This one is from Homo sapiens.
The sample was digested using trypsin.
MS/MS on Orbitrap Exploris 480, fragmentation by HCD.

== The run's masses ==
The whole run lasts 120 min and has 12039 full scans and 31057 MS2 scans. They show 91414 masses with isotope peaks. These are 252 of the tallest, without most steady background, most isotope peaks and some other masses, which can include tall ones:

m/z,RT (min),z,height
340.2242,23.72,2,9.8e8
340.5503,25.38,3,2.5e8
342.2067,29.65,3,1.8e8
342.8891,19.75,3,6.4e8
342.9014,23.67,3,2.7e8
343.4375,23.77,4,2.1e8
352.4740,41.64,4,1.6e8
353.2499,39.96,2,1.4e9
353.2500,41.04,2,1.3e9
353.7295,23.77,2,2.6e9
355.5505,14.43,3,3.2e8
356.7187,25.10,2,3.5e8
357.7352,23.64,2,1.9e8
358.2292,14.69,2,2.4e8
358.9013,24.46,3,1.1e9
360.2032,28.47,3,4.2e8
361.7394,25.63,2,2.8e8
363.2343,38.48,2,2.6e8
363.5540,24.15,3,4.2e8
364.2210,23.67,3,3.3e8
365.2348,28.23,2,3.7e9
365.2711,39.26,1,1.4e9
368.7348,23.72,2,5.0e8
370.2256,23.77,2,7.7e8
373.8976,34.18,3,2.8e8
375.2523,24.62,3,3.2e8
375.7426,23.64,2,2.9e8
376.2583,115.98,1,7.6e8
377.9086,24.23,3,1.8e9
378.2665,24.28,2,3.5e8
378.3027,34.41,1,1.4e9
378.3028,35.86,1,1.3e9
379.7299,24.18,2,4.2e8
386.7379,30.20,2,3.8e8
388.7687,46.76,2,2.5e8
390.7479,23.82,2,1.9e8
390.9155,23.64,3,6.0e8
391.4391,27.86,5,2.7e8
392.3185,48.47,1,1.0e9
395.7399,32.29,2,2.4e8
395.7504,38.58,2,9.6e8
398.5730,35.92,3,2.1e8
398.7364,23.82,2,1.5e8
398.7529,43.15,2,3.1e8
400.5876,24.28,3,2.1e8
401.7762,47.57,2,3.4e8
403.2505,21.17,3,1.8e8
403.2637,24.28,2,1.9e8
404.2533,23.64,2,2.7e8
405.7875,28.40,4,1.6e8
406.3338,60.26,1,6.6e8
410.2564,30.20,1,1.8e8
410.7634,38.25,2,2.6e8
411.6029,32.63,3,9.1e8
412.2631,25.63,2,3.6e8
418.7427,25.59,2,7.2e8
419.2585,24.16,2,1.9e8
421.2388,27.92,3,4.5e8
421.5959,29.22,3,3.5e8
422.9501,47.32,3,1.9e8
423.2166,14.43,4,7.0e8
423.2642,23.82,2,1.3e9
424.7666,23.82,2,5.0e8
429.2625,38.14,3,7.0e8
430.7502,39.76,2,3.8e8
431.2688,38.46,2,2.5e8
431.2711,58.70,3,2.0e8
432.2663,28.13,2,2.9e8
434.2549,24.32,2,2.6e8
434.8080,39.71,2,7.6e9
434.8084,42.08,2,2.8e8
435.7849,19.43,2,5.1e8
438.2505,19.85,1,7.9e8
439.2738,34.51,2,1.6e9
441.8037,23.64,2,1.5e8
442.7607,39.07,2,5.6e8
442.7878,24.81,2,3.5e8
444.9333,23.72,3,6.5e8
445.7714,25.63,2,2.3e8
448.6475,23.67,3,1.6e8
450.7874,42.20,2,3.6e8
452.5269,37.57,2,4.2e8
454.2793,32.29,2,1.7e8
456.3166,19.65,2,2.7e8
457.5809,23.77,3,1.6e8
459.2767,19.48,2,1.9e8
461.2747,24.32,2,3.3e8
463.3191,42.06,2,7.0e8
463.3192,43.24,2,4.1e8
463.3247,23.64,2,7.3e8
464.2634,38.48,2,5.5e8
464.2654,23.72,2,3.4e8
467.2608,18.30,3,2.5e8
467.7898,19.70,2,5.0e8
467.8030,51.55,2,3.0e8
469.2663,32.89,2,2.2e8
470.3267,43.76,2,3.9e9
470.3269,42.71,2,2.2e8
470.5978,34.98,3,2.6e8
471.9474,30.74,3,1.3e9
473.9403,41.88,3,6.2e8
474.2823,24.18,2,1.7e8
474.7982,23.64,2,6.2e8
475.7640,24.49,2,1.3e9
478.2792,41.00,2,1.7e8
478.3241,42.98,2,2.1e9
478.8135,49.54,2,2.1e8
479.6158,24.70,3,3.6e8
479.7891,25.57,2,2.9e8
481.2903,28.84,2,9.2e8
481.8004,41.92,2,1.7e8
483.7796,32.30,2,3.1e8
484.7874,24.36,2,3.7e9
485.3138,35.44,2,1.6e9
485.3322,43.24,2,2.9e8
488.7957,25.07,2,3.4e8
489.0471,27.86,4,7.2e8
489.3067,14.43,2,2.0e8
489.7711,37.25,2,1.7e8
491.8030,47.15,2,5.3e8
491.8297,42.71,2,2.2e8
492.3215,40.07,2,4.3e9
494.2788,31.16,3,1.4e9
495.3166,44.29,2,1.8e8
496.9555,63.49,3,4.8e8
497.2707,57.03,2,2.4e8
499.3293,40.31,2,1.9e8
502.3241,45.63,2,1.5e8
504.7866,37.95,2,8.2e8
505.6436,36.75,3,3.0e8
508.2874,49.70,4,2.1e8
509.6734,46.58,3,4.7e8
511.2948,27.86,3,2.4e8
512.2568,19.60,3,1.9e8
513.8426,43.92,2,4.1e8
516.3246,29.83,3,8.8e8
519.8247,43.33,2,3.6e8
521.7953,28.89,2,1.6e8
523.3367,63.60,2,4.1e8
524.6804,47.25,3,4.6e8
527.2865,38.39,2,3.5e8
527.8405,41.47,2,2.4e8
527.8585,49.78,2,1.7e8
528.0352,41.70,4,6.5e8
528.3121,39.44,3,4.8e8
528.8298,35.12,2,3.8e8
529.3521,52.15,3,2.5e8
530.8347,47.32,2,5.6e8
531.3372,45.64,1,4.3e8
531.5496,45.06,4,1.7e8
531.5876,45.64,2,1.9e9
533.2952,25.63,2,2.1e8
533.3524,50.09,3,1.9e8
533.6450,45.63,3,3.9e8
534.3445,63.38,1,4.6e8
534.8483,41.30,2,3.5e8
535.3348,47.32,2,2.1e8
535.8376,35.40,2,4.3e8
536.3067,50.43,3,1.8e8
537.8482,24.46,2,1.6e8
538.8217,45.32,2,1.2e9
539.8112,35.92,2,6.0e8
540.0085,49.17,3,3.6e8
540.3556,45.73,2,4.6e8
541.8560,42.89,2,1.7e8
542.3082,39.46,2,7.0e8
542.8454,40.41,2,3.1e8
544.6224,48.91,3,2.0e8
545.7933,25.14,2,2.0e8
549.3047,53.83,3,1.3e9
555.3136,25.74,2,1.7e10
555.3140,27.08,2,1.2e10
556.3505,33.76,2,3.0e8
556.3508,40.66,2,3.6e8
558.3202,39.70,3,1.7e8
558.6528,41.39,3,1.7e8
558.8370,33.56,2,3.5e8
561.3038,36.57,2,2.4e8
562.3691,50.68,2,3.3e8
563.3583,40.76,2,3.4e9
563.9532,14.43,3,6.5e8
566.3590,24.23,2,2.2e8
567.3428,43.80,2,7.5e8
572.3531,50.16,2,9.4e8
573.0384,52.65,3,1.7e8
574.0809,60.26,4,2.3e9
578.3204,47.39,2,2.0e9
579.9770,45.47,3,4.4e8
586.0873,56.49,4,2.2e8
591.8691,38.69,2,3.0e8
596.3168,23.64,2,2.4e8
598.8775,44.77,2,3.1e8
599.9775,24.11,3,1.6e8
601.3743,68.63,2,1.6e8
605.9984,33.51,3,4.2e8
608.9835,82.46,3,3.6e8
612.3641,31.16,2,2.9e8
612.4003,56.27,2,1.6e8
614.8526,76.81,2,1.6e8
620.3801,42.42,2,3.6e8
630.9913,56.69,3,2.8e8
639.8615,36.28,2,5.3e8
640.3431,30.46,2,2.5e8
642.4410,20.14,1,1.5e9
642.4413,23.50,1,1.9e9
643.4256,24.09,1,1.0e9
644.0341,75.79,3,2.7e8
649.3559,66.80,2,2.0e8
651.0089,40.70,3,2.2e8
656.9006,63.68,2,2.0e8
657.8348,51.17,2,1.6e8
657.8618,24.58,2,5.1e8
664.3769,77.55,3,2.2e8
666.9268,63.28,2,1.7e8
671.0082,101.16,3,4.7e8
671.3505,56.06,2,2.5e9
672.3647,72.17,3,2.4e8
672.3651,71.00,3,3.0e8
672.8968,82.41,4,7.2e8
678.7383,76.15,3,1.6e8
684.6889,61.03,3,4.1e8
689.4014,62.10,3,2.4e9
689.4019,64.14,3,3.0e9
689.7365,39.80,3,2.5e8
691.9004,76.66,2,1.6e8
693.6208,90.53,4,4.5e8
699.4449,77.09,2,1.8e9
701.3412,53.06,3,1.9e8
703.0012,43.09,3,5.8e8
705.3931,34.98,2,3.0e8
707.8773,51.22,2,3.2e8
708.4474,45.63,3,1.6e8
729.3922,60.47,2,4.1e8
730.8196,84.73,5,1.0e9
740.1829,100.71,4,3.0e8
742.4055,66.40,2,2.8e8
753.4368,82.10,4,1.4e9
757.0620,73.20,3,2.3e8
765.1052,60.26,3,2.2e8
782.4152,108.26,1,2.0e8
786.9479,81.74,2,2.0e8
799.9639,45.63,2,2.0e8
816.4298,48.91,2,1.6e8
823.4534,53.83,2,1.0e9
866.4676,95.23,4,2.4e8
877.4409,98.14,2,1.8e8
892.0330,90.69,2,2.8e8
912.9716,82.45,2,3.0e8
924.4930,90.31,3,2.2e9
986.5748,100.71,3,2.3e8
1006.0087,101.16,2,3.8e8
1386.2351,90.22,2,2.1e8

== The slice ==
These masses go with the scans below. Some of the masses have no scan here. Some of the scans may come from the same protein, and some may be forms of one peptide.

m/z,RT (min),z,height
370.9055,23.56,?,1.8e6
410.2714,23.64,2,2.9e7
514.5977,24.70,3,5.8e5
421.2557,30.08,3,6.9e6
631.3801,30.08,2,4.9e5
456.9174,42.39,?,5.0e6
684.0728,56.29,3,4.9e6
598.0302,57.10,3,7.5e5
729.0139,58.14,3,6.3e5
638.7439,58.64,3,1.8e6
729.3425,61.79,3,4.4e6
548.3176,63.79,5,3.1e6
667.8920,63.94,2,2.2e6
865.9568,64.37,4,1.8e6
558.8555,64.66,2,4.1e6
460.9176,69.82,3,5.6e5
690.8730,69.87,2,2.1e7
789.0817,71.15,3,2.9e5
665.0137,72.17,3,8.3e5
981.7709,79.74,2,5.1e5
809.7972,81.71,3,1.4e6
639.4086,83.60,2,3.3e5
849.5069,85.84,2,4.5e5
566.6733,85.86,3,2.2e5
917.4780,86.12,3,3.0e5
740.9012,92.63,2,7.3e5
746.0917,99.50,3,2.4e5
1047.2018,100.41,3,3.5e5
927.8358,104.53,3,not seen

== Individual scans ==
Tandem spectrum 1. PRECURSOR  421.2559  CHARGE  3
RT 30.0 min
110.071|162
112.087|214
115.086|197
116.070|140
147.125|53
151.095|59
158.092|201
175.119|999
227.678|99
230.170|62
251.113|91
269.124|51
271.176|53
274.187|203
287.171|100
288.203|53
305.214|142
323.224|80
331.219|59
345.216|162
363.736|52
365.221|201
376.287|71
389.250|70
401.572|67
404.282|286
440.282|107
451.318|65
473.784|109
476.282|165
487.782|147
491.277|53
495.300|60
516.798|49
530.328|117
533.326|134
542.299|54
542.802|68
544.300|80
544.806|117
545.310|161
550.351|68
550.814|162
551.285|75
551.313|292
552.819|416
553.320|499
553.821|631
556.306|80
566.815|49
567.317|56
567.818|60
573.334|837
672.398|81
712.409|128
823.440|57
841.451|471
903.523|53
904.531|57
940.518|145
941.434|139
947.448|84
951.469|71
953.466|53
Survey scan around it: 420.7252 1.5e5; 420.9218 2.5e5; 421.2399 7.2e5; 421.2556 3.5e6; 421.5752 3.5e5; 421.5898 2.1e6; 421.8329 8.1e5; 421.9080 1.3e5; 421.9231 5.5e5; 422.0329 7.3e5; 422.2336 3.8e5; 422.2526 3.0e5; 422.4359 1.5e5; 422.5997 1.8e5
Sequences that fit:
1. (+304.21)-VERPSTLR	0.99
From: Uncharacterized protein C1orf198 (C1orf198, Q9H425)
Identified fragments: 112.087 imm(R-NH3); 158.092 y1-NH3+; 175.119 y1+; 271.176 y2-NH3+; 287.171 y5++; 288.203 y2+; 305.214 whole tag; 345.216 b3++; 365.221 y6++; 376.287 a1+; 389.250 y3+; 404.282 b1+; 476.282 y4+; 487.782 b6++; 533.326 b2+; 556.306 y5-NH3+; 573.334 y5+; 672.398 b3-NH3+; 712.409 y6-NH3+; 841.451 y7-NH3+

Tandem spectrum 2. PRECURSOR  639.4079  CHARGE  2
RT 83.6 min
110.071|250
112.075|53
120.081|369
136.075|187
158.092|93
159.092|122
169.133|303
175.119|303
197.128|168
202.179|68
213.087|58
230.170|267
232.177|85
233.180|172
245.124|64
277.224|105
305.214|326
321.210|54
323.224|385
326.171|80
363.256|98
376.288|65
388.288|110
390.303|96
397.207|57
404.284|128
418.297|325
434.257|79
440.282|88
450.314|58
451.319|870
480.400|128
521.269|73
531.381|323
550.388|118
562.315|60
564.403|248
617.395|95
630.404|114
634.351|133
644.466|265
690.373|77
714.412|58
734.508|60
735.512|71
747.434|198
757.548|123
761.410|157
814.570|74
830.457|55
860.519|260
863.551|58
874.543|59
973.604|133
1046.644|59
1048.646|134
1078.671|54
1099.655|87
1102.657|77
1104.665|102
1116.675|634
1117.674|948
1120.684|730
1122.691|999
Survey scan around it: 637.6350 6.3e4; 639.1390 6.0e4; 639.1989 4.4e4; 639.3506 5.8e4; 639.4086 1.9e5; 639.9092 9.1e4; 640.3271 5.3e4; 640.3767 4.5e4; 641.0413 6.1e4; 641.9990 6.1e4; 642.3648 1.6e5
Sequences that fit:
1. (+304.21)-LLIIGTTSR	0.99
From: Vesicle-fusing ATPase (NSF, P46459)
Identified fragments: 158.092 y1-NH3+; 175.119 y1+; 245.124 y2-NH3+; 305.214 whole tag; 390.303 a1+; 418.297 b1+; 521.269 y5+; 531.381 b2+; 630.404 parent-H2O++; 634.351 y6+; 644.466 b3+; 747.434 y7+; 757.548 b4+; 814.570 b5+; 860.519 y8+

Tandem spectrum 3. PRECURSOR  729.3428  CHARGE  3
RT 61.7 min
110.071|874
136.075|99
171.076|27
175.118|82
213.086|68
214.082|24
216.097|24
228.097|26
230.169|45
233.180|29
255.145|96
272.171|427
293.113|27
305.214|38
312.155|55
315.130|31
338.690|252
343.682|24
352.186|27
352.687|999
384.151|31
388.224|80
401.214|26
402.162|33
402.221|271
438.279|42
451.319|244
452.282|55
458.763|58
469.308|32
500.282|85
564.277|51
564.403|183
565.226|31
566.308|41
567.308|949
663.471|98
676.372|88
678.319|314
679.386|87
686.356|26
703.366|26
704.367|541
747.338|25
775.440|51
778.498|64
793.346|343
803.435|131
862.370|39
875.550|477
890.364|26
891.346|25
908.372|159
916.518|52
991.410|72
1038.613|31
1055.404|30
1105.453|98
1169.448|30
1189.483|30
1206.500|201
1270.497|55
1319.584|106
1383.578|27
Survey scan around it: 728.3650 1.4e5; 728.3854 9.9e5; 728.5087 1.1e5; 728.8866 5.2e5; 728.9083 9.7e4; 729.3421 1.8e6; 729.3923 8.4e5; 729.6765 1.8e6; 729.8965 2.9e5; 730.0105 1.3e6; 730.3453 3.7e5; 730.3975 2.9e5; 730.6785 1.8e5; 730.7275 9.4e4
Sequences that fit:
1. (+304.21)-FDHVITNM(+15.99)N(+0.98)N(+0.98)NYEPR	0.98
From: Complement C1q subcomponent subunit B (C1QB, P02746)
Identified fragments: 110.071 imm(H); 136.075 imm(Y); 175.118 y1+; 216.097 int(TN); 255.145 y2-NH3+; 272.171 y2+; 293.113 int(YE); 305.214 whole tag; 343.682 b3-H2O++; 352.687 b3++; 401.214 y3+; 402.221 b4++; 452.282 b1+; 458.763 b5++; 500.282 b6-H2O++; 564.277 y4+; 566.308 b7++; 567.308 b2+; 676.372 a3+; 678.319 y5+; 686.356 b3-H2O+; 704.367 b3+; 775.440 a4+; 793.346 y6+; 803.435 b4+; 890.364 y7-H2O+; 891.346 y7-NH3+; 908.372 y7+; 916.518 b5+; 991.410 y8-CH4SO+; 1055.404 y8+; 1105.453 y9-CH4SO+; 1169.448 y9+; 1206.500 y10-CH4SO+; 1270.497 y10+; 1319.584 y11-CH4SO+; 1383.578 y11+

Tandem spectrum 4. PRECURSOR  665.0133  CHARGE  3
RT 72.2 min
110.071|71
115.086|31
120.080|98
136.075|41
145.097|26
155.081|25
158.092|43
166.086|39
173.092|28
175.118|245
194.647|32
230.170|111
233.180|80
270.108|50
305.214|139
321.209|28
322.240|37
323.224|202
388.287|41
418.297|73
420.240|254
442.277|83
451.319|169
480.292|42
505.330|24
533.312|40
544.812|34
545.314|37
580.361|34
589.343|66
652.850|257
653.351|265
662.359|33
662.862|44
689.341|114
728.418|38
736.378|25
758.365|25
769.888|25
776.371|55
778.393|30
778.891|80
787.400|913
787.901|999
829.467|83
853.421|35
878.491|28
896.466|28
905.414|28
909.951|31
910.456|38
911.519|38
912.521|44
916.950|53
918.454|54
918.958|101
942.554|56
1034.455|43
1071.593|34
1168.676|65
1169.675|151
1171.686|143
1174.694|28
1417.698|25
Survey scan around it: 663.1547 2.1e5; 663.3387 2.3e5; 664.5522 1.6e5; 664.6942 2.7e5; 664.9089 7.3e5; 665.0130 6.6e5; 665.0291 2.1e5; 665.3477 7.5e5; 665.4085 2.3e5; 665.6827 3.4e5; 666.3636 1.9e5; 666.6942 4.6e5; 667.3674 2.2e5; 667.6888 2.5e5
Sequences that fit:
1. (+304.21)-DPGDSEELTRFPGLR	0.99
From: Uncharacterized protein C1orf198 (C1orf198, Q9H425)
Identified fragments: 120.080 imm(F); 155.081 int(PG); 158.092 y1-NH3+; 175.118 y1+; 270.108 int(PGD); 305.214 whole tag; 420.240 b1+; 442.277 y4+; 480.292 y8++; 544.812 y9++; 545.314 y9++ 13C; 589.343 y5+; 652.850 y11++; 653.351 y11++ 13C; 689.341 b4+; 728.418 y6-NH3+; 758.365 b5-H2O+; 776.371 b5+; 778.393 y14-H2O++; 778.891 y14-NH3++; 787.400 y14++; 787.901 y14++ 13C; 829.467 y7-NH3+; 853.421 b13++; 905.414 b6+; 942.554 y8-NH3+; 1034.455 b7+; 1071.593 y9-NH3+

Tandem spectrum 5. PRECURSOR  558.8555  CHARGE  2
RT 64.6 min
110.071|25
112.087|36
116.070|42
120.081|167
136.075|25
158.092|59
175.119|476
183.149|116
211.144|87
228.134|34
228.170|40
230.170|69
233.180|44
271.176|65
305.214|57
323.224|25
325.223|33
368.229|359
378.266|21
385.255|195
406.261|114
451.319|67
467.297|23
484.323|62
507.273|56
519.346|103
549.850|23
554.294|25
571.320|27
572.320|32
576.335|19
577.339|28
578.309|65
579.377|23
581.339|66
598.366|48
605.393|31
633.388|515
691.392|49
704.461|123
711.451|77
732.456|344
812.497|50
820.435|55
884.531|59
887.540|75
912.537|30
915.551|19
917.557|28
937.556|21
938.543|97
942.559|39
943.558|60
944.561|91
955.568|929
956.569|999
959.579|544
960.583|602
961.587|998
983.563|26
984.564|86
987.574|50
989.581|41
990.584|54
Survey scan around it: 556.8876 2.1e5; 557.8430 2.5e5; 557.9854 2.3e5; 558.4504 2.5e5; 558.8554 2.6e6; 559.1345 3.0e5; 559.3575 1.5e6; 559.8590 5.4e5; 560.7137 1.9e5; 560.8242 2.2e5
Sequences that fit:
1. (+304.21)-TINVPLR	0.98
From: Complement C1q subcomponent subunit B (C1QB, P02746)
Identified fragments: 112.087 imm(R-NH3); 158.092 y1-NH3+; 175.119 y1+; 271.176 y2-NH3+; 305.214 whole tag; 368.229 y3-NH3+; 378.266 a1+; 385.255 y3+; 406.261 b1+; 467.297 y4-NH3+; 484.323 y4+; 519.346 b2+; 549.850 parent-H2O++; 581.339 y5-NH3+; 598.366 y5+; 605.393 a3+; 633.388 b3+; 704.461 a4+; 711.451 y6+; 732.456 b4+

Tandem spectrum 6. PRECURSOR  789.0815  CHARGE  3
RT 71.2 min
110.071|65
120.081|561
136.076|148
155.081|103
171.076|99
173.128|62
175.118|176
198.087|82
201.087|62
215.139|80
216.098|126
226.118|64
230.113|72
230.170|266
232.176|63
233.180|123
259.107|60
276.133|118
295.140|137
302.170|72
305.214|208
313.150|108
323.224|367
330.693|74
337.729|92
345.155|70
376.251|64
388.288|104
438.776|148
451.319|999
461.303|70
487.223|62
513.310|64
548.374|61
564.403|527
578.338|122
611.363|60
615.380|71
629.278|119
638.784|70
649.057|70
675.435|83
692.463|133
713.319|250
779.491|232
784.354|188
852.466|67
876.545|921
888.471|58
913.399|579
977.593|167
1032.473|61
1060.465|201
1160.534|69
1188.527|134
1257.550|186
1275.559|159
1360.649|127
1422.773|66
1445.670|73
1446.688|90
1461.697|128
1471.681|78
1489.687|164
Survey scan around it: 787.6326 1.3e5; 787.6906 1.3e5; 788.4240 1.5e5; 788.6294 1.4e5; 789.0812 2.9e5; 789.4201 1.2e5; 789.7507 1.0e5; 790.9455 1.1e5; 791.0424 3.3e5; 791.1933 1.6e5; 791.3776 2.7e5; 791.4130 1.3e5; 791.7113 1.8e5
Sequences that fit:
1. SRGEGPEAEFQSLTPSQIK(+304.21)	0.99
From: Uncharacterized protein C1orf198 (C1orf198, Q9H425)
Identified fragments: 120.081 imm(F); 155.081 int(GP); 198.087 int(QS-H2O); 201.087 int(EA); 215.139 int(LT); 216.098 int(QS); 276.133 int(FQ); 295.140 int(PSQ-H2O); 302.170 int(SLT); 305.214 whole tag; 313.150 int(PSQ); 438.776 y5++; 451.319 y1+; 487.223 b5+; 564.403 y2+; 629.278 b12-H2O++; 675.435 y3-NH3+; 692.463 y3+; 713.319 b7+; 779.491 y4+; 784.354 b8+; 876.545 y5+; 913.399 b9+; 977.593 y6+; 1032.473 a10+; 1060.465 b10+; 1160.534 a11+; 1188.527 b11+; 1257.550 b12-H2O+; 1275.559 b12+; 1461.697 a14+; 1471.681 b14-H2O+; 1489.687 b14+

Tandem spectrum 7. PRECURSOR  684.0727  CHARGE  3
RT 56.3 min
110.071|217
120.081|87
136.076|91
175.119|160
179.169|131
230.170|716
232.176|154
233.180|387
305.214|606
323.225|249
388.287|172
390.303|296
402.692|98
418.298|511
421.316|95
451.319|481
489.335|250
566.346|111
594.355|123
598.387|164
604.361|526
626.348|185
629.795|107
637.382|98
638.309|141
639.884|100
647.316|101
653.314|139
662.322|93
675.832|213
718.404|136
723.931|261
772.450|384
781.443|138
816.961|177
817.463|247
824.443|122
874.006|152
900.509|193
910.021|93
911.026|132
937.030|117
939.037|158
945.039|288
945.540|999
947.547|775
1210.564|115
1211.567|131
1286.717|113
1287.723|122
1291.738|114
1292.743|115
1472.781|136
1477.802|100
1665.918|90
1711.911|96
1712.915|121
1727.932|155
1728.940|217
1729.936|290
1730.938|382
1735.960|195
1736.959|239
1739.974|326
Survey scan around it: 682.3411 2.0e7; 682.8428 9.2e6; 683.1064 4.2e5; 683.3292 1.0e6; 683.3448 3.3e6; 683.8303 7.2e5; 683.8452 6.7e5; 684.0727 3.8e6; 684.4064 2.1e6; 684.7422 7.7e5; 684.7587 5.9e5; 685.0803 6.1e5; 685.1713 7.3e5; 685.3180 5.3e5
Sequences that fit:
1. (+304.21)-IADNK(+304.21)QSSFK(+304.21)	0.99
From: Inter-alpha-trypsin inhibitor heavy chain H1 (ITIH1, P19827)
Identified fragments: 120.081 imm(F); 305.214 whole tag; 390.303 a1+; 418.298 b1+; 451.319 y1+; 489.335 b2+; 598.387 y2+; 604.361 b3+; 639.884 b6++; 718.404 b4+; 723.931 y7++; 772.450 y4+; 781.443 y8++; 816.961 y9++; 817.463 y9++ 13C; 900.509 y5+

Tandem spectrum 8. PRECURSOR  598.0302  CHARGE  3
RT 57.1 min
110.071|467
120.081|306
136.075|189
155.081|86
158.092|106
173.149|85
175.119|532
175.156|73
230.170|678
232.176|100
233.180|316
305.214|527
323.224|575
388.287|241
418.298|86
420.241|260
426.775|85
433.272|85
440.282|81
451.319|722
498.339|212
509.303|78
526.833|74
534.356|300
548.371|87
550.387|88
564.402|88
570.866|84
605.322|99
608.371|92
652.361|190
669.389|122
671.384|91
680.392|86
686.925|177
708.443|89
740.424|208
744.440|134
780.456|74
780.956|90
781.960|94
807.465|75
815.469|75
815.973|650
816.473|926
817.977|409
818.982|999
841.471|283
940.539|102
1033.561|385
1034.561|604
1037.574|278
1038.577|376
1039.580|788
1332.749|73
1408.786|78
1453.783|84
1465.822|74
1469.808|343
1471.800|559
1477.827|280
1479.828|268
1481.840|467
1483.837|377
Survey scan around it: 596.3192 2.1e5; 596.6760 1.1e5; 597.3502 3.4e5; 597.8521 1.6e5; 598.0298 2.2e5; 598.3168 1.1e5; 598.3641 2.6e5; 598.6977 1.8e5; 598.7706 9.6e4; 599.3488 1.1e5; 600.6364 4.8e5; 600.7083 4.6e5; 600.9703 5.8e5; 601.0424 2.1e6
Sequences that fit:
1. (+304.21)-DK(+304.21)VTAW(+31.99)K(+304.21)	0.40
2. other	0.60
From: Inter-alpha-trypsin inhibitor heavy chain H1 (ITIH1, P19827), if the peptide is right
Identified fragments: 305.214 whole tag; 420.241 b1+; 426.775 b2++; 451.319 y1+; 526.833 b4++; 652.361 y2-NH3+; 669.389 y2+; 671.384 b6++; 686.925 y6++; 740.424 y3+; 841.471 y4+; 940.539 y5+

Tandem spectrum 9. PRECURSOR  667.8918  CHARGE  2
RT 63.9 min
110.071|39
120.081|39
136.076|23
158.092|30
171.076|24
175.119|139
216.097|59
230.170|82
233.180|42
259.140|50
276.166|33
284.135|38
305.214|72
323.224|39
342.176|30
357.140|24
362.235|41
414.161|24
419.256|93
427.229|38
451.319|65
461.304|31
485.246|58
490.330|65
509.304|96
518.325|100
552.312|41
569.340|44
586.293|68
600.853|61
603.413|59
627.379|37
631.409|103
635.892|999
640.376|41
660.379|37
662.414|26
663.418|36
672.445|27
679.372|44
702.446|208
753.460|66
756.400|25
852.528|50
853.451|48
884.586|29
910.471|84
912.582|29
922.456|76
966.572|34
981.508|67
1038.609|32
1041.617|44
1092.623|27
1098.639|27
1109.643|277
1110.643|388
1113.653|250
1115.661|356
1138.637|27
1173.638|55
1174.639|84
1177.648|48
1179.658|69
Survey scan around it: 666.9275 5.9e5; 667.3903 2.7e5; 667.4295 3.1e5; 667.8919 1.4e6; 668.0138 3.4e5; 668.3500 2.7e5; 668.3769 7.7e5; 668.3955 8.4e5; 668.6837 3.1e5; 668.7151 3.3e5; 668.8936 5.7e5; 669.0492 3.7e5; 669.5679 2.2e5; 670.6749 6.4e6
Sequences that fit:
1. (+304.21)-NVIAPLM(+15.99)TR	0.99
From: Procollagen-lysine,2-oxoglutarate 5-dioxygenase 1 (PLOD1, Q02809)
Identified fragments: 158.092 y1-NH3+; 175.119 y1+; 259.140 y2-NH3+; 276.166 y2+; 305.214 whole tag; 419.256 b1+; 490.330 a2+; 518.325 b2+; 569.340 y5-CH4SO+; 603.413 a3+; 631.409 b3+; 635.892 parent-CH4SO++; 640.376 y6-CH4SO+; 702.446 b4+; 753.460 y7-CH4SO+; 852.528 y8-CH4SO+; 884.586 a6+; 912.582 b6+

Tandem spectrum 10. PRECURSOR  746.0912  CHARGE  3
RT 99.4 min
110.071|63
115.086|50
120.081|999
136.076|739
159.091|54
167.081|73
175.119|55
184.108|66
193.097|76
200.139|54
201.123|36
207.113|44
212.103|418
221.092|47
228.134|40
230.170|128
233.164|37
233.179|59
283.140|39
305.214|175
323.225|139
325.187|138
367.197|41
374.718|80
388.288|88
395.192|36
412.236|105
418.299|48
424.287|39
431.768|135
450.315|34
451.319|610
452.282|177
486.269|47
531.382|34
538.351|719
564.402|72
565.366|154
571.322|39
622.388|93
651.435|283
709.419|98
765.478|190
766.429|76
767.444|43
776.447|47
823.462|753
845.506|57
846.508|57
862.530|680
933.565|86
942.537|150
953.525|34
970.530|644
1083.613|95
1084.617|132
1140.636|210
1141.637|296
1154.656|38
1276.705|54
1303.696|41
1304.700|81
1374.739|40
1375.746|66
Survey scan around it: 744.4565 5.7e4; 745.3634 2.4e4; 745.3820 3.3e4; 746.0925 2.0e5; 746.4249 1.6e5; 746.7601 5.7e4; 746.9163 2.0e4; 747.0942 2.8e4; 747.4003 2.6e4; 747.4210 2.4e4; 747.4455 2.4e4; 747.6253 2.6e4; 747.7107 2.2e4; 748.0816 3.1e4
Sequences that fit:
1. (+304.21)-FLGSGGFIGYAPNLSK(+304.21)	0.99
From: Procollagen-lysine,2-oxoglutarate 5-dioxygenase 1 (PLOD1, Q02809)
Identified fragments: 120.081 imm(F); 136.076 imm(Y); 184.108 int(PN-CO); 193.097 int(GY-CO); 200.139 int(NL-CO); 201.123 int(LS); 212.103 int(PN); 221.092 int(GY); 228.134 int(NL); 283.140 int(APN); 305.214 whole tag; 325.187 int(PNL); 424.287 a1+; 431.768 y5++; 451.319 y1+; 452.282 b1+; 538.351 y2+; 565.366 b2+; 622.388 b3+; 651.435 y3+; 709.419 b4+; 765.478 y4+; 823.462 b6+; 845.506 y5-NH3+; 846.508 y5-NH3+ 13C; 862.530 y5+; 933.565 y6+; 942.537 a7+; 970.530 b7+; 1083.613 b8+; 1140.636 b9+; 1141.637 b9+ 13C; 1303.696 b10+; 1374.739 b11+; 1375.746 b11+ 13C

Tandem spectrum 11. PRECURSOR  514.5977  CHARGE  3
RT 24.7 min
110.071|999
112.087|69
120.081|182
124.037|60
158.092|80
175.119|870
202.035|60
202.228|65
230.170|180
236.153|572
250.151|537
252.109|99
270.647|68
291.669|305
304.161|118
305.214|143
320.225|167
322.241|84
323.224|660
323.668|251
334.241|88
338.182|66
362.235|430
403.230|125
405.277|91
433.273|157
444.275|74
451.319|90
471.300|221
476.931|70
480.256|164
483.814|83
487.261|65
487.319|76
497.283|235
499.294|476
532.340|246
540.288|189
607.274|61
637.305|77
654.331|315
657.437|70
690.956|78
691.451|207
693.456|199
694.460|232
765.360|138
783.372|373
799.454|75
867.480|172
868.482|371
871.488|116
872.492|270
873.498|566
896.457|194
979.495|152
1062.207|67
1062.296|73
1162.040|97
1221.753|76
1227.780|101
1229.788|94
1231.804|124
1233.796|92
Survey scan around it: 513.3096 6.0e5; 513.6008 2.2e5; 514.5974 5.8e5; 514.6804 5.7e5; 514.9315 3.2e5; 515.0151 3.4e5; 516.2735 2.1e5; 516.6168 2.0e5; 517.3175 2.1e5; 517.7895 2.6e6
Sequences that fit:
1. (+304.21)-GHM(+15.99)LENHVER	0.99
From: Inter-alpha-trypsin inhibitor heavy chain H1 (ITIH1, P19827)
Identified fragments: 110.071 imm(H); 112.087 imm(R-NH3); 158.092 y1-NH3+; 175.119 y1+; 250.151 b2++; 252.109 int(NH); 270.647 y4++; 304.161 y2+; 305.214 whole tag; 323.668 b3++; 334.241 a1+; 362.235 b1+; 403.230 y3+; 471.300 a2+; 499.294 b2+; 540.288 y4+; 637.305 y5-NH3+; 654.331 y5+; 765.360 y6-H2O+; 783.372 y6+; 896.457 y7+; 979.495 y8-CH4SO+

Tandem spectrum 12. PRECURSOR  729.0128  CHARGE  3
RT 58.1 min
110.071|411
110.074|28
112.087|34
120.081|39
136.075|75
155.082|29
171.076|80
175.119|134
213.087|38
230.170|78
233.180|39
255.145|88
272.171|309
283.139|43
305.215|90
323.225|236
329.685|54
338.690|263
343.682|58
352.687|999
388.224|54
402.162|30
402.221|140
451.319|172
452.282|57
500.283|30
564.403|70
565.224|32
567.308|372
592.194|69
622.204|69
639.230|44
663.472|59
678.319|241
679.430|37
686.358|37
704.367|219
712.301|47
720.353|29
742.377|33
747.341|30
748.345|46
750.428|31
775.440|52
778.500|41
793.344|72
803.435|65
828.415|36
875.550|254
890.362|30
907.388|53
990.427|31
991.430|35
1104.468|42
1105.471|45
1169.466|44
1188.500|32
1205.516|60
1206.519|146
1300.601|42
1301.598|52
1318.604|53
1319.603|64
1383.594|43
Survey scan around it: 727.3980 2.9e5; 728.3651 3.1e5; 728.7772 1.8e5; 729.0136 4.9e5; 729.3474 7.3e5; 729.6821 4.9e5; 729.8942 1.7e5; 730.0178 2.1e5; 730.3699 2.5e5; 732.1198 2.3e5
Against scan 3, this peptide measures about 0.99 Da lighter. Shared peaks include scan 3's b3+, b3++, b4+, b4++, y1+, y2+, y5+ and y6+. Moved by the same mass: that scan's y7+ to 907.388.
Sequences that fit:
1. (+304.21)-FDHVITNM(+15.99)NN(+0.98)NYEPR	0.90
From: Complement C1q subcomponent subunit B (C1QB, P02746)
Identified fragments: 110.071 imm(H); 112.087 imm(R-NH3); 120.081 imm(F); 136.075 imm(Y); 175.119 y1+; 255.145 y2-NH3+; 272.171 y2+; 305.215 whole tag; 343.682 b3-H2O++; 352.687 b3++; 402.221 b4++; 452.282 b1+; 500.283 b6-H2O++; 567.308 b2+; 678.319 y5+; 686.358 b3-H2O+; 704.367 b3+; 775.440 a4+; 793.344 y6+; 803.435 b4+; 890.362 y7-NH3+; 907.388 y7+; 990.427 y8-CH4SO+; 991.430 y8-CH4SO+ 13C; 1104.468 y9-CH4SO+; 1105.471 y9-CH4SO+ 13C; 1205.516 y10-CH4SO+; 1318.604 y11-CH4SO+; 1319.603 y11-CH4SO+ 13C

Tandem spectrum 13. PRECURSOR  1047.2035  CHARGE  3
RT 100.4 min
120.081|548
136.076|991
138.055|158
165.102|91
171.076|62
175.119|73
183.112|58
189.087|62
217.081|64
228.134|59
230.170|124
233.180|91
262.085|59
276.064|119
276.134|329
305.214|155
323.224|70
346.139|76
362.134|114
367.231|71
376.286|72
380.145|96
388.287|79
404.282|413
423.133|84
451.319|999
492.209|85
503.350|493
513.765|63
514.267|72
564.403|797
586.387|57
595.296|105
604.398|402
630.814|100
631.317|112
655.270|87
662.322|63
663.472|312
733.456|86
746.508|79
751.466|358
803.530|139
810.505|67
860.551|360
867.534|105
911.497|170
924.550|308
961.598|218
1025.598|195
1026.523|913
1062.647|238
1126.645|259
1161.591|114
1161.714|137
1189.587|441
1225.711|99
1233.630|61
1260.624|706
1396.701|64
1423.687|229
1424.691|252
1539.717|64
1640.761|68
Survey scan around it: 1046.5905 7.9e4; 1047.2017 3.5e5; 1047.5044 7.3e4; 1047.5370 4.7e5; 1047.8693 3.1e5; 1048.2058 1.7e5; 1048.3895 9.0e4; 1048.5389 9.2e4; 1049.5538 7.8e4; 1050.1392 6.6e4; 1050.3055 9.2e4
Sequences that fit:
1. (+304.21)-VVTFC(+57.02)DYAYN(+0.98)TFQVTTGGM(+15.99)VLK(+304.21)	0.60
2. (+304.21)-VVTFC(+57.02)DYAYNTFQ(+0.98)VTTGGM(+15.99)VLK(+304.21)	0.20
3. (+304.21)-VVTFC(+57.02)DYAYNTFQVTTGGM(+15.99)VLK(+304.21) selected as M+1	0.05
The extra dalton could be deamidation or an isotope peak.
From: Complement C1q subcomponent subunit B (C1QB, P02746)
Identified fragments, assuming the first: 120.081 imm(F); 136.076 imm(Y); 189.087 int(N(+0.98)T-CO); 217.081 int(N(+0.98)T); 228.134 int(QV); 262.085 int(GGM(+15.99)); 276.064 int(C(+57.02)D); 276.134 int(FQ); 305.214 whole tag; 362.134 int(YN(+0.98)T-H2O); 376.286 a1+; 380.145 int(YN(+0.98)T); 404.282 b1+; 423.133 int(FC(+57.02)D); 451.319 y1+; 492.209 int(N(+0.98)TFQ); 503.350 b2+; 564.403 y2+; 586.387 b3-H2O+; 604.398 b3+; 663.472 y3+; 733.456 b4-H2O+; 746.508 y4-CH4SO+; 751.466 b4+; 803.530 y5-CH4SO+; 810.505 y4+; 860.551 y6-CH4SO+; 867.534 y5+; 911.497 b5+; 924.550 y6+; 961.598 y7-CH4SO+; 1025.598 y7+; 1026.523 b6+; 1062.647 y8-CH4SO+; 1126.645 y8+; 1161.591 a7+; 1161.714 y9-CH4SO+; 1189.587 b7+; 1225.711 y9+; 1260.624 b8+; 1423.687 b9+; 1424.691 b9+ 13C

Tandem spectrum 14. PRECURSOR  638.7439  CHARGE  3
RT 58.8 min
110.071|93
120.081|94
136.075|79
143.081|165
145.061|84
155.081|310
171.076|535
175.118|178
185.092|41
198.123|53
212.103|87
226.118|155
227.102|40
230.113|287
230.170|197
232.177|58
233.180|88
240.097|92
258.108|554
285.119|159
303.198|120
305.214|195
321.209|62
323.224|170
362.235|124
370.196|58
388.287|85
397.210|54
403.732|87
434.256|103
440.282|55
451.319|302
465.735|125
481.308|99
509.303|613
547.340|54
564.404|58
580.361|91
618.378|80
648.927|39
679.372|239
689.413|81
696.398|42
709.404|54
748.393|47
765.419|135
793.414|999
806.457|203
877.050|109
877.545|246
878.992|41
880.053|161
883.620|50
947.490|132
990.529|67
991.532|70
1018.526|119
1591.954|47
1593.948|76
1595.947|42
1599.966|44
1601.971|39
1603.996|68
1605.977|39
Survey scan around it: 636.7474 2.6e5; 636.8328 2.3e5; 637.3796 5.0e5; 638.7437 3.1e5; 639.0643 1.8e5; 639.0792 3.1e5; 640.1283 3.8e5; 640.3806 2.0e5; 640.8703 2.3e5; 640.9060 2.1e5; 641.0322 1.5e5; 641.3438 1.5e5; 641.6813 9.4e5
Sequences that fit:
1. (+304.21)-ELAAQTIK(+304.21)K(+304.21)	0.90
From: Inter-alpha-trypsin inhibitor heavy chain H1 (ITIH1, P19827)
Identified fragments: 305.214 whole tag; 434.256 b1+; 451.319 y1+; 547.340 b2+; 618.378 b3+; 648.927 y6++; 689.413 b4+; 883.620 y2+

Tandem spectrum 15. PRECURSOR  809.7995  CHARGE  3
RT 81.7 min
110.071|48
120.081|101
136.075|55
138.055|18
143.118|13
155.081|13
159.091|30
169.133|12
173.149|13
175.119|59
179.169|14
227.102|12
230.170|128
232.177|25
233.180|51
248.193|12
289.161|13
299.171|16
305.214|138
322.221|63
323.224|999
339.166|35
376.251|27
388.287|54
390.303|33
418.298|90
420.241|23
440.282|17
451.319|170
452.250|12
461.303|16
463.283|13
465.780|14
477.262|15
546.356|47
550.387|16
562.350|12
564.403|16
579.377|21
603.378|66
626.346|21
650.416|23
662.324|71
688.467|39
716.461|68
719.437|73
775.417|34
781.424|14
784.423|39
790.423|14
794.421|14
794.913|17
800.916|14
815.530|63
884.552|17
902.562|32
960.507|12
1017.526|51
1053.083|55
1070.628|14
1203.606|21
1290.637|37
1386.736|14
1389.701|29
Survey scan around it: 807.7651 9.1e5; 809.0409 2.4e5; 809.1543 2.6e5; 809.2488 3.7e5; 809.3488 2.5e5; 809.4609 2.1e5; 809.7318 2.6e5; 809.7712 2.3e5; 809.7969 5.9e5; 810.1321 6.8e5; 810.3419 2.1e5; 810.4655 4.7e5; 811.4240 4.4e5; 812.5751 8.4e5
Sequences that fit: not identified

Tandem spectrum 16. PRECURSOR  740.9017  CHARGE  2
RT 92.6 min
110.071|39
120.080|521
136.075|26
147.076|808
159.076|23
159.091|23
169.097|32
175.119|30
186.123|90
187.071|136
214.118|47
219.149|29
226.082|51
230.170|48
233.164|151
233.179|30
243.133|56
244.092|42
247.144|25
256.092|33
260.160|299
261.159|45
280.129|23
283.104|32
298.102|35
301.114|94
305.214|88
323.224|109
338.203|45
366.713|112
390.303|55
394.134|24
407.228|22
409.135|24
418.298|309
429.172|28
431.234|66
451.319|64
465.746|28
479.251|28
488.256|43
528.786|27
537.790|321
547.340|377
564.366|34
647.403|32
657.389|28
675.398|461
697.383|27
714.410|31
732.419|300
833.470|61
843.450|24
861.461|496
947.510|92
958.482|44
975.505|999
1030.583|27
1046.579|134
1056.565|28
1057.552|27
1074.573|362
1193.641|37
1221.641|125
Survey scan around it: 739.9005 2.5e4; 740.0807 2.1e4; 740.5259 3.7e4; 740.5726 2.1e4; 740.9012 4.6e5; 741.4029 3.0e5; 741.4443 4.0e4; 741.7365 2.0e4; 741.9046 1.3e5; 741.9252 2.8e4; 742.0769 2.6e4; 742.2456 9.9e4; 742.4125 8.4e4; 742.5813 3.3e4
Sequences that fit:
1. (+304.21)-LEQGENVFLQ	0.99
From: Complement C1q subcomponent subunit B (C1QB, P02746)
Identified fragments: 120.080 imm(F); 147.076 y1+; 159.076 int(GE-CO); 186.123 int(NV-CO); 187.071 int(GE); 214.118 int(NV); 219.149 int(VF-CO); 226.082 int(EN-H2O); 233.164 int(FL-CO); 243.133 y2-NH3+; 244.092 int(EN); 247.144 int(VF); 260.160 y2+; 261.159 int(FL); 283.104 int(GEN-H2O); 301.114 int(GEN); 305.214 whole tag; 390.303 a1+; 407.228 y3+; 418.298 b1+; 429.172 int(QGEN); 547.340 b2+; 647.403 a3+; 657.389 b3-H2O+; 675.398 b3+; 714.410 b4-H2O+; 732.419 b4+; 833.470 a5+; 843.450 b5-H2O+; 861.461 b5+; 947.510 a6+; 958.482 b6-NH3+; 975.505 b6+; 1046.579 a7+; 1056.565 b7-H2O+; 1057.552 b7-NH3+; 1074.573 b7+; 1193.641 a8+; 1221.641 b8+

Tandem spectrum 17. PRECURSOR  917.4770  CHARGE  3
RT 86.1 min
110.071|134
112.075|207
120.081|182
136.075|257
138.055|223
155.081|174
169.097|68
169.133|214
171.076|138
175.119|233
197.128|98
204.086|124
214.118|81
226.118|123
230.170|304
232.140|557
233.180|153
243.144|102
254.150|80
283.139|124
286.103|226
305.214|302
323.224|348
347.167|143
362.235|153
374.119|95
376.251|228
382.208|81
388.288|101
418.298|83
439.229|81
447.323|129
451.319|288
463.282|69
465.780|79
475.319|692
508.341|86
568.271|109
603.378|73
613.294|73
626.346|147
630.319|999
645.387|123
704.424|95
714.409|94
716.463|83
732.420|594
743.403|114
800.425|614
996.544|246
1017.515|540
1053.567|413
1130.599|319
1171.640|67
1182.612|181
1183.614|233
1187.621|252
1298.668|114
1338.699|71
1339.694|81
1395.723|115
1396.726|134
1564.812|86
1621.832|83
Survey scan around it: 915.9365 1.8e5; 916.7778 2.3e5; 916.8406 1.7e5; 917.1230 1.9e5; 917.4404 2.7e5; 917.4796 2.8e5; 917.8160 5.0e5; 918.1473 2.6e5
Sequences that fit: no reliable match

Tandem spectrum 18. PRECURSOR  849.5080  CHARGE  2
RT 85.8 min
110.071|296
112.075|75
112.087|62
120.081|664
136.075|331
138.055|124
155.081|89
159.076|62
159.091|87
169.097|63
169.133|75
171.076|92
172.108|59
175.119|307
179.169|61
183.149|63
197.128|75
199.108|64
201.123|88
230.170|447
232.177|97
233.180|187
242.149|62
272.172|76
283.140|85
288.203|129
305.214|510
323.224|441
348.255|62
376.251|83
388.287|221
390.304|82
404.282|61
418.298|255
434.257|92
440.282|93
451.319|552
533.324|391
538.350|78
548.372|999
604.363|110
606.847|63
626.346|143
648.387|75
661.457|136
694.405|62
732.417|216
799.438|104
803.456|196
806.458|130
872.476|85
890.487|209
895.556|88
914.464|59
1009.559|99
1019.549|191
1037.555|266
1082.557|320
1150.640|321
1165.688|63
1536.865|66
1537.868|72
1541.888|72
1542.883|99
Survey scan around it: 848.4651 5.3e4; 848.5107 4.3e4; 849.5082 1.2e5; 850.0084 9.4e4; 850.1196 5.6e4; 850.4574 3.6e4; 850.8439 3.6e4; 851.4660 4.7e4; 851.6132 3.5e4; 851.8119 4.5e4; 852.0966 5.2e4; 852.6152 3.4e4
Sequences that fit:
1. (+304.21)-LDAQASFLPK(+304.21)	0.99
From: Inter-alpha-trypsin inhibitor heavy chain H1 (ITIH1, P19827)
Identified fragments: 120.081 imm(F); 159.076 int(AS); 305.214 whole tag; 390.304 a1+; 418.298 b1+; 451.319 y1+; 533.324 b2+; 548.372 y2+; 604.363 b3+; 661.457 y3+; 732.417 b4+; 803.456 b5+; 872.476 b6-H2O+; 890.487 b6+; 895.556 y5+; 1009.559 a7+; 1019.549 b7-H2O+; 1037.555 b7+; 1150.640 b8+; 1165.688 y8+

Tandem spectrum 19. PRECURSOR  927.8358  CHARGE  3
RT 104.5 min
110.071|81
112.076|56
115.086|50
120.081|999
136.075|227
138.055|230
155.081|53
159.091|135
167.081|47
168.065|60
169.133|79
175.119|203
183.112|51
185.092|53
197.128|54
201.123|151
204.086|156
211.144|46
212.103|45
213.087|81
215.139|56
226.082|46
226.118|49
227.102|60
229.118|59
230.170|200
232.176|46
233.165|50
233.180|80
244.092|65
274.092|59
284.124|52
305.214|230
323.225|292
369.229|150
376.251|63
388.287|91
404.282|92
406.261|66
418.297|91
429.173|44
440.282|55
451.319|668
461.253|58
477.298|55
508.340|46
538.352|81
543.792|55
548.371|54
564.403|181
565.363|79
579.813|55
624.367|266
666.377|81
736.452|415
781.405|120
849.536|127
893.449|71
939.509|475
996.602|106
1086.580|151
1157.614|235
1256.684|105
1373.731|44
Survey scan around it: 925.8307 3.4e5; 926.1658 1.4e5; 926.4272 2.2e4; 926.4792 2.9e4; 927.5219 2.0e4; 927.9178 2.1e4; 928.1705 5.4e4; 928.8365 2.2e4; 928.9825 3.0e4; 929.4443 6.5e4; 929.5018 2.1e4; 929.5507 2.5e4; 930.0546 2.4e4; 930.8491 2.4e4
Sequences that fit:
1. (+304.21)-TAFISDFAVTADGNAFIGDIK(+304.21)	0.99
From: Inter-alpha-trypsin inhibitor heavy chain H1 (ITIH1, P19827)
Identified fragments: 120.081 imm(F); 183.112 int(IS-H2O); 201.123 int(IS); 229.118 int(DI); 244.092 int(ADG); 305.214 whole tag; 406.261 b1+; 451.319 y1+; 477.298 b2+; 564.403 y2+; 624.367 b3+; 736.452 y4+; 849.536 y5+; 939.509 b6+; 996.602 y6+; 1086.580 b7+; 1157.614 b8+; 1256.684 b9+

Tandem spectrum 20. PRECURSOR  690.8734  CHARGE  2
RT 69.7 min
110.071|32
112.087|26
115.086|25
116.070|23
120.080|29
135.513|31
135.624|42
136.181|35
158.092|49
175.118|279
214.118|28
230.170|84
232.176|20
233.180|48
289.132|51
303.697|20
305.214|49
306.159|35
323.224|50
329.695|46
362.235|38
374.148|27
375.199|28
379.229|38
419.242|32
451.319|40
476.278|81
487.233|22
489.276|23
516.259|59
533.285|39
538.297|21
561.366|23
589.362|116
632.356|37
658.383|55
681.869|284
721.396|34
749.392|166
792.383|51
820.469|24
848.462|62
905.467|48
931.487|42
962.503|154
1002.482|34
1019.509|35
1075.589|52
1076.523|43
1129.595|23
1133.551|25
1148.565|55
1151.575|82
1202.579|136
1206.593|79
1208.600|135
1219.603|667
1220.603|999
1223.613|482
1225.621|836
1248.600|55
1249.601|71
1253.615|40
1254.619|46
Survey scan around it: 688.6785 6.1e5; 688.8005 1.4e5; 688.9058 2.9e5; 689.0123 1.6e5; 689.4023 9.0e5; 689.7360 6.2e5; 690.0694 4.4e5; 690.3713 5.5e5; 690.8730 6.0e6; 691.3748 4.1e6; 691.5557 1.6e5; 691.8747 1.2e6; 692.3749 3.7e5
Sequences that fit:
1. (+304.21)-GNLC(+57.02)VNLMR	0.99
From: Complement C1q subcomponent subunit B (C1QB, P02746)
Identified fragments: 112.087 imm(R-NH3); 158.092 y1-NH3+; 175.118 y1+; 289.132 y2-NH3+; 305.214 whole tag; 306.159 y2+; 362.235 b1+; 374.148 int(C(+57.02)VN); 419.242 y3+; 476.278 b2+; 487.233 int(NLC(+57.02)V); 516.259 y4-NH3+; 533.285 y4+; 561.366 a3+; 589.362 b3+; 632.356 y5+; 681.869 parent-H2O++; 721.396 a4+; 749.392 b4+; 792.383 y6+; 820.469 a5+; 848.462 b5+; 905.467 y7+; 962.503 b6+; 1002.482 y8-NH3+; 1019.509 y8+; 1075.589 b7+

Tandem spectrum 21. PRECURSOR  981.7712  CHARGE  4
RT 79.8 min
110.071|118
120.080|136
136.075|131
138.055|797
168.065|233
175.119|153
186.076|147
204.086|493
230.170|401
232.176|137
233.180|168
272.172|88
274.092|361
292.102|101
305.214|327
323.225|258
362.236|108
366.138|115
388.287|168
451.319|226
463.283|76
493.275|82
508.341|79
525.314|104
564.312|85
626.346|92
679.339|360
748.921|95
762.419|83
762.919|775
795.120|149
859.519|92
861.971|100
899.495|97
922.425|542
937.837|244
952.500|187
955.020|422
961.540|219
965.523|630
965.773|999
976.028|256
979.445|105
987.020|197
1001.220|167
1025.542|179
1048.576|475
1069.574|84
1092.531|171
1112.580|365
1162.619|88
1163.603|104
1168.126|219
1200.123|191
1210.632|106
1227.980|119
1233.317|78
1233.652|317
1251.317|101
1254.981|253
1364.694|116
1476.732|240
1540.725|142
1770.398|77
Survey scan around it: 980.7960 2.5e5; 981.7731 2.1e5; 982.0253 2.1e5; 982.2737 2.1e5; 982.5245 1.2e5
Sequences that fit:
1. (+304.21)-GMADQDGLK(+304.21)PTIDK(+304.21)PSEDSPPLEM(+15.99)LGPR selected as M+1	0.80
2. (+304.21)-GMADQDGLK(+304.21)PTIDK(+304.21)PSEDSPP(+15.99)LEMLGPR selected as M+1	0.10
3. (+304.21)-GMADQDGLK(+304.21)PTIDK(+304.21)PSEDSP(+15.99)PLEMLGPR selected as M+1	0.05
Localization is not certain.
From: Inter-alpha-trypsin inhibitor heavy chain H1 (ITIH1, P19827)
Identified fragments, assuming the first: 175.119 y1+; 272.172 y2+; 305.214 whole tag; 362.236 b1+; 493.275 b2+; 525.314 y5-CH4SO+; 564.312 b3+; 679.339 b4+; 762.919 b9++; 795.120 b14+++; 859.519 int(PTIDK(+304.21)); 861.971 b11++; 899.495 b17+++; 922.425 b6+; 937.837 b18+++; 955.020 y15-CH4SO++; 961.540 y9-CH4SO+; 965.523 parent-CH4SO++++; 965.773 parent-CH4SO++++ 13C; 976.028 b13++; 979.445 b7+; 987.020 y15++; 1001.220 y22+++; 1025.542 y9+; 1048.576 y10-CH4SO+; 1092.531 b8+; 1112.580 y10+; 1163.603 y11-CH4SO+; 1168.126 y19-CH4SO++; 1200.123 y19++; 1476.732 y14-CH4SO+; 1540.725 y14+

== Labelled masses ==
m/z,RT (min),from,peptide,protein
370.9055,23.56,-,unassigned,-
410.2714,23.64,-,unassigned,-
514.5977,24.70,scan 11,(+304.21)-GHM(+15.99)LENHVER,ITIH1
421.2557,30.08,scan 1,(+304.21)-VERPSTLR,C1orf198
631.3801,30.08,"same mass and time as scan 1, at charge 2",(+304.21)-VERPSTLR,C1orf198
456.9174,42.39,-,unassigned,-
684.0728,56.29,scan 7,(+304.21)-IADNK(+304.21)QSSFK(+304.21),ITIH1
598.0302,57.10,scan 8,(+304.21)-DK(+304.21)VTAW(+31.99)K(+304.21) (only a guess),"ITIH1, if the peptide is right"
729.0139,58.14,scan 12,(+304.21)-FDHVITNM(+15.99)NN(+0.98)NYEPR,C1QB
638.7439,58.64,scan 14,(+304.21)-ELAAQTIK(+304.21)K(+304.21),ITIH1
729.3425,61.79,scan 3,(+304.21)-FDHVITNM(+15.99)N(+0.98)N(+0.98)NYEPR,C1QB
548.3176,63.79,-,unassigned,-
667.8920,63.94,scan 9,(+304.21)-NVIAPLM(+15.99)TR,PLOD1
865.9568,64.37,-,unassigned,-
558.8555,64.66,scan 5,(+304.21)-TINVPLR,C1QB
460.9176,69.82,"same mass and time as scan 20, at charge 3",(+304.21)-GNLC(+57.02)VNLMR,C1QB
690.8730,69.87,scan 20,(+304.21)-GNLC(+57.02)VNLMR,C1QB
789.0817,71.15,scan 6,SRGEGPEAEFQSLTPSQIK(+304.21),C1orf198
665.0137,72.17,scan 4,(+304.21)-DPGDSEELTRFPGLR,C1orf198
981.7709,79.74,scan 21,(+304.21)-GMADQDGLK(+304.21)PTIDK(+304.21)PSEDSPPLEM(+15.99)LGPR selected as M+1 (site uncertain),ITIH1
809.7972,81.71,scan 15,unassigned,-
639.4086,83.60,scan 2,(+304.21)-LLIIGTTSR,NSF
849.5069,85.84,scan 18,(+304.21)-LDAQASFLPK(+304.21),ITIH1
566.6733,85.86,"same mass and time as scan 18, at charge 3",(+304.21)-LDAQASFLPK(+304.21),ITIH1
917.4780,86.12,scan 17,unassigned,-
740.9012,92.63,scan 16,(+304.21)-LEQGENVFLQ,C1QB
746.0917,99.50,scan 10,(+304.21)-FLGSGGFIGYAPNLSK(+304.21),PLOD1
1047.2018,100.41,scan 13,(+304.21)-VVTFC(+57.02)DYAYN(+0.98)TFQVTTGGM(+15.99)VLK(+304.21) (uncertain),C1QB
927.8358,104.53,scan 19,(+304.21)-TAFISDFAVTADGNAFIGDIK(+304.21),ITIH1

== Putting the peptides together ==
- Scans 1, 4 and 6: 3 peptides of Uncharacterized protein C1orf198 (C1orf198, Q9H425). These scans cover residues 84-98, 198-216 and 242-249 of its 327 residues.
- Scans 3, 5, 12, 13, 16 and 20: 5 peptides of Complement C1q subcomponent subunit B (C1QB, P02746). These scans cover residues 129-135, 142-156, 178-186 and 194-225 of its 253 residues.
- Scans 7, 11, 14, 18, 19 and 21: 6 peptides of Inter-alpha-trypsin inhibitor heavy chain H1 (ITIH1, P19827). These scans cover residues 94-114, 205-223, 515-524, 555-564 and 613-640 of its 911 residues. Scan 8 may belong here too.
- Scans 9 and 10: 2 peptides of Procollagen-lysine,2-oxoglutarate 5-dioxygenase 1 (PLOD1, Q02809). These scans cover residues 151-166 and 402-410 of its 727 residues.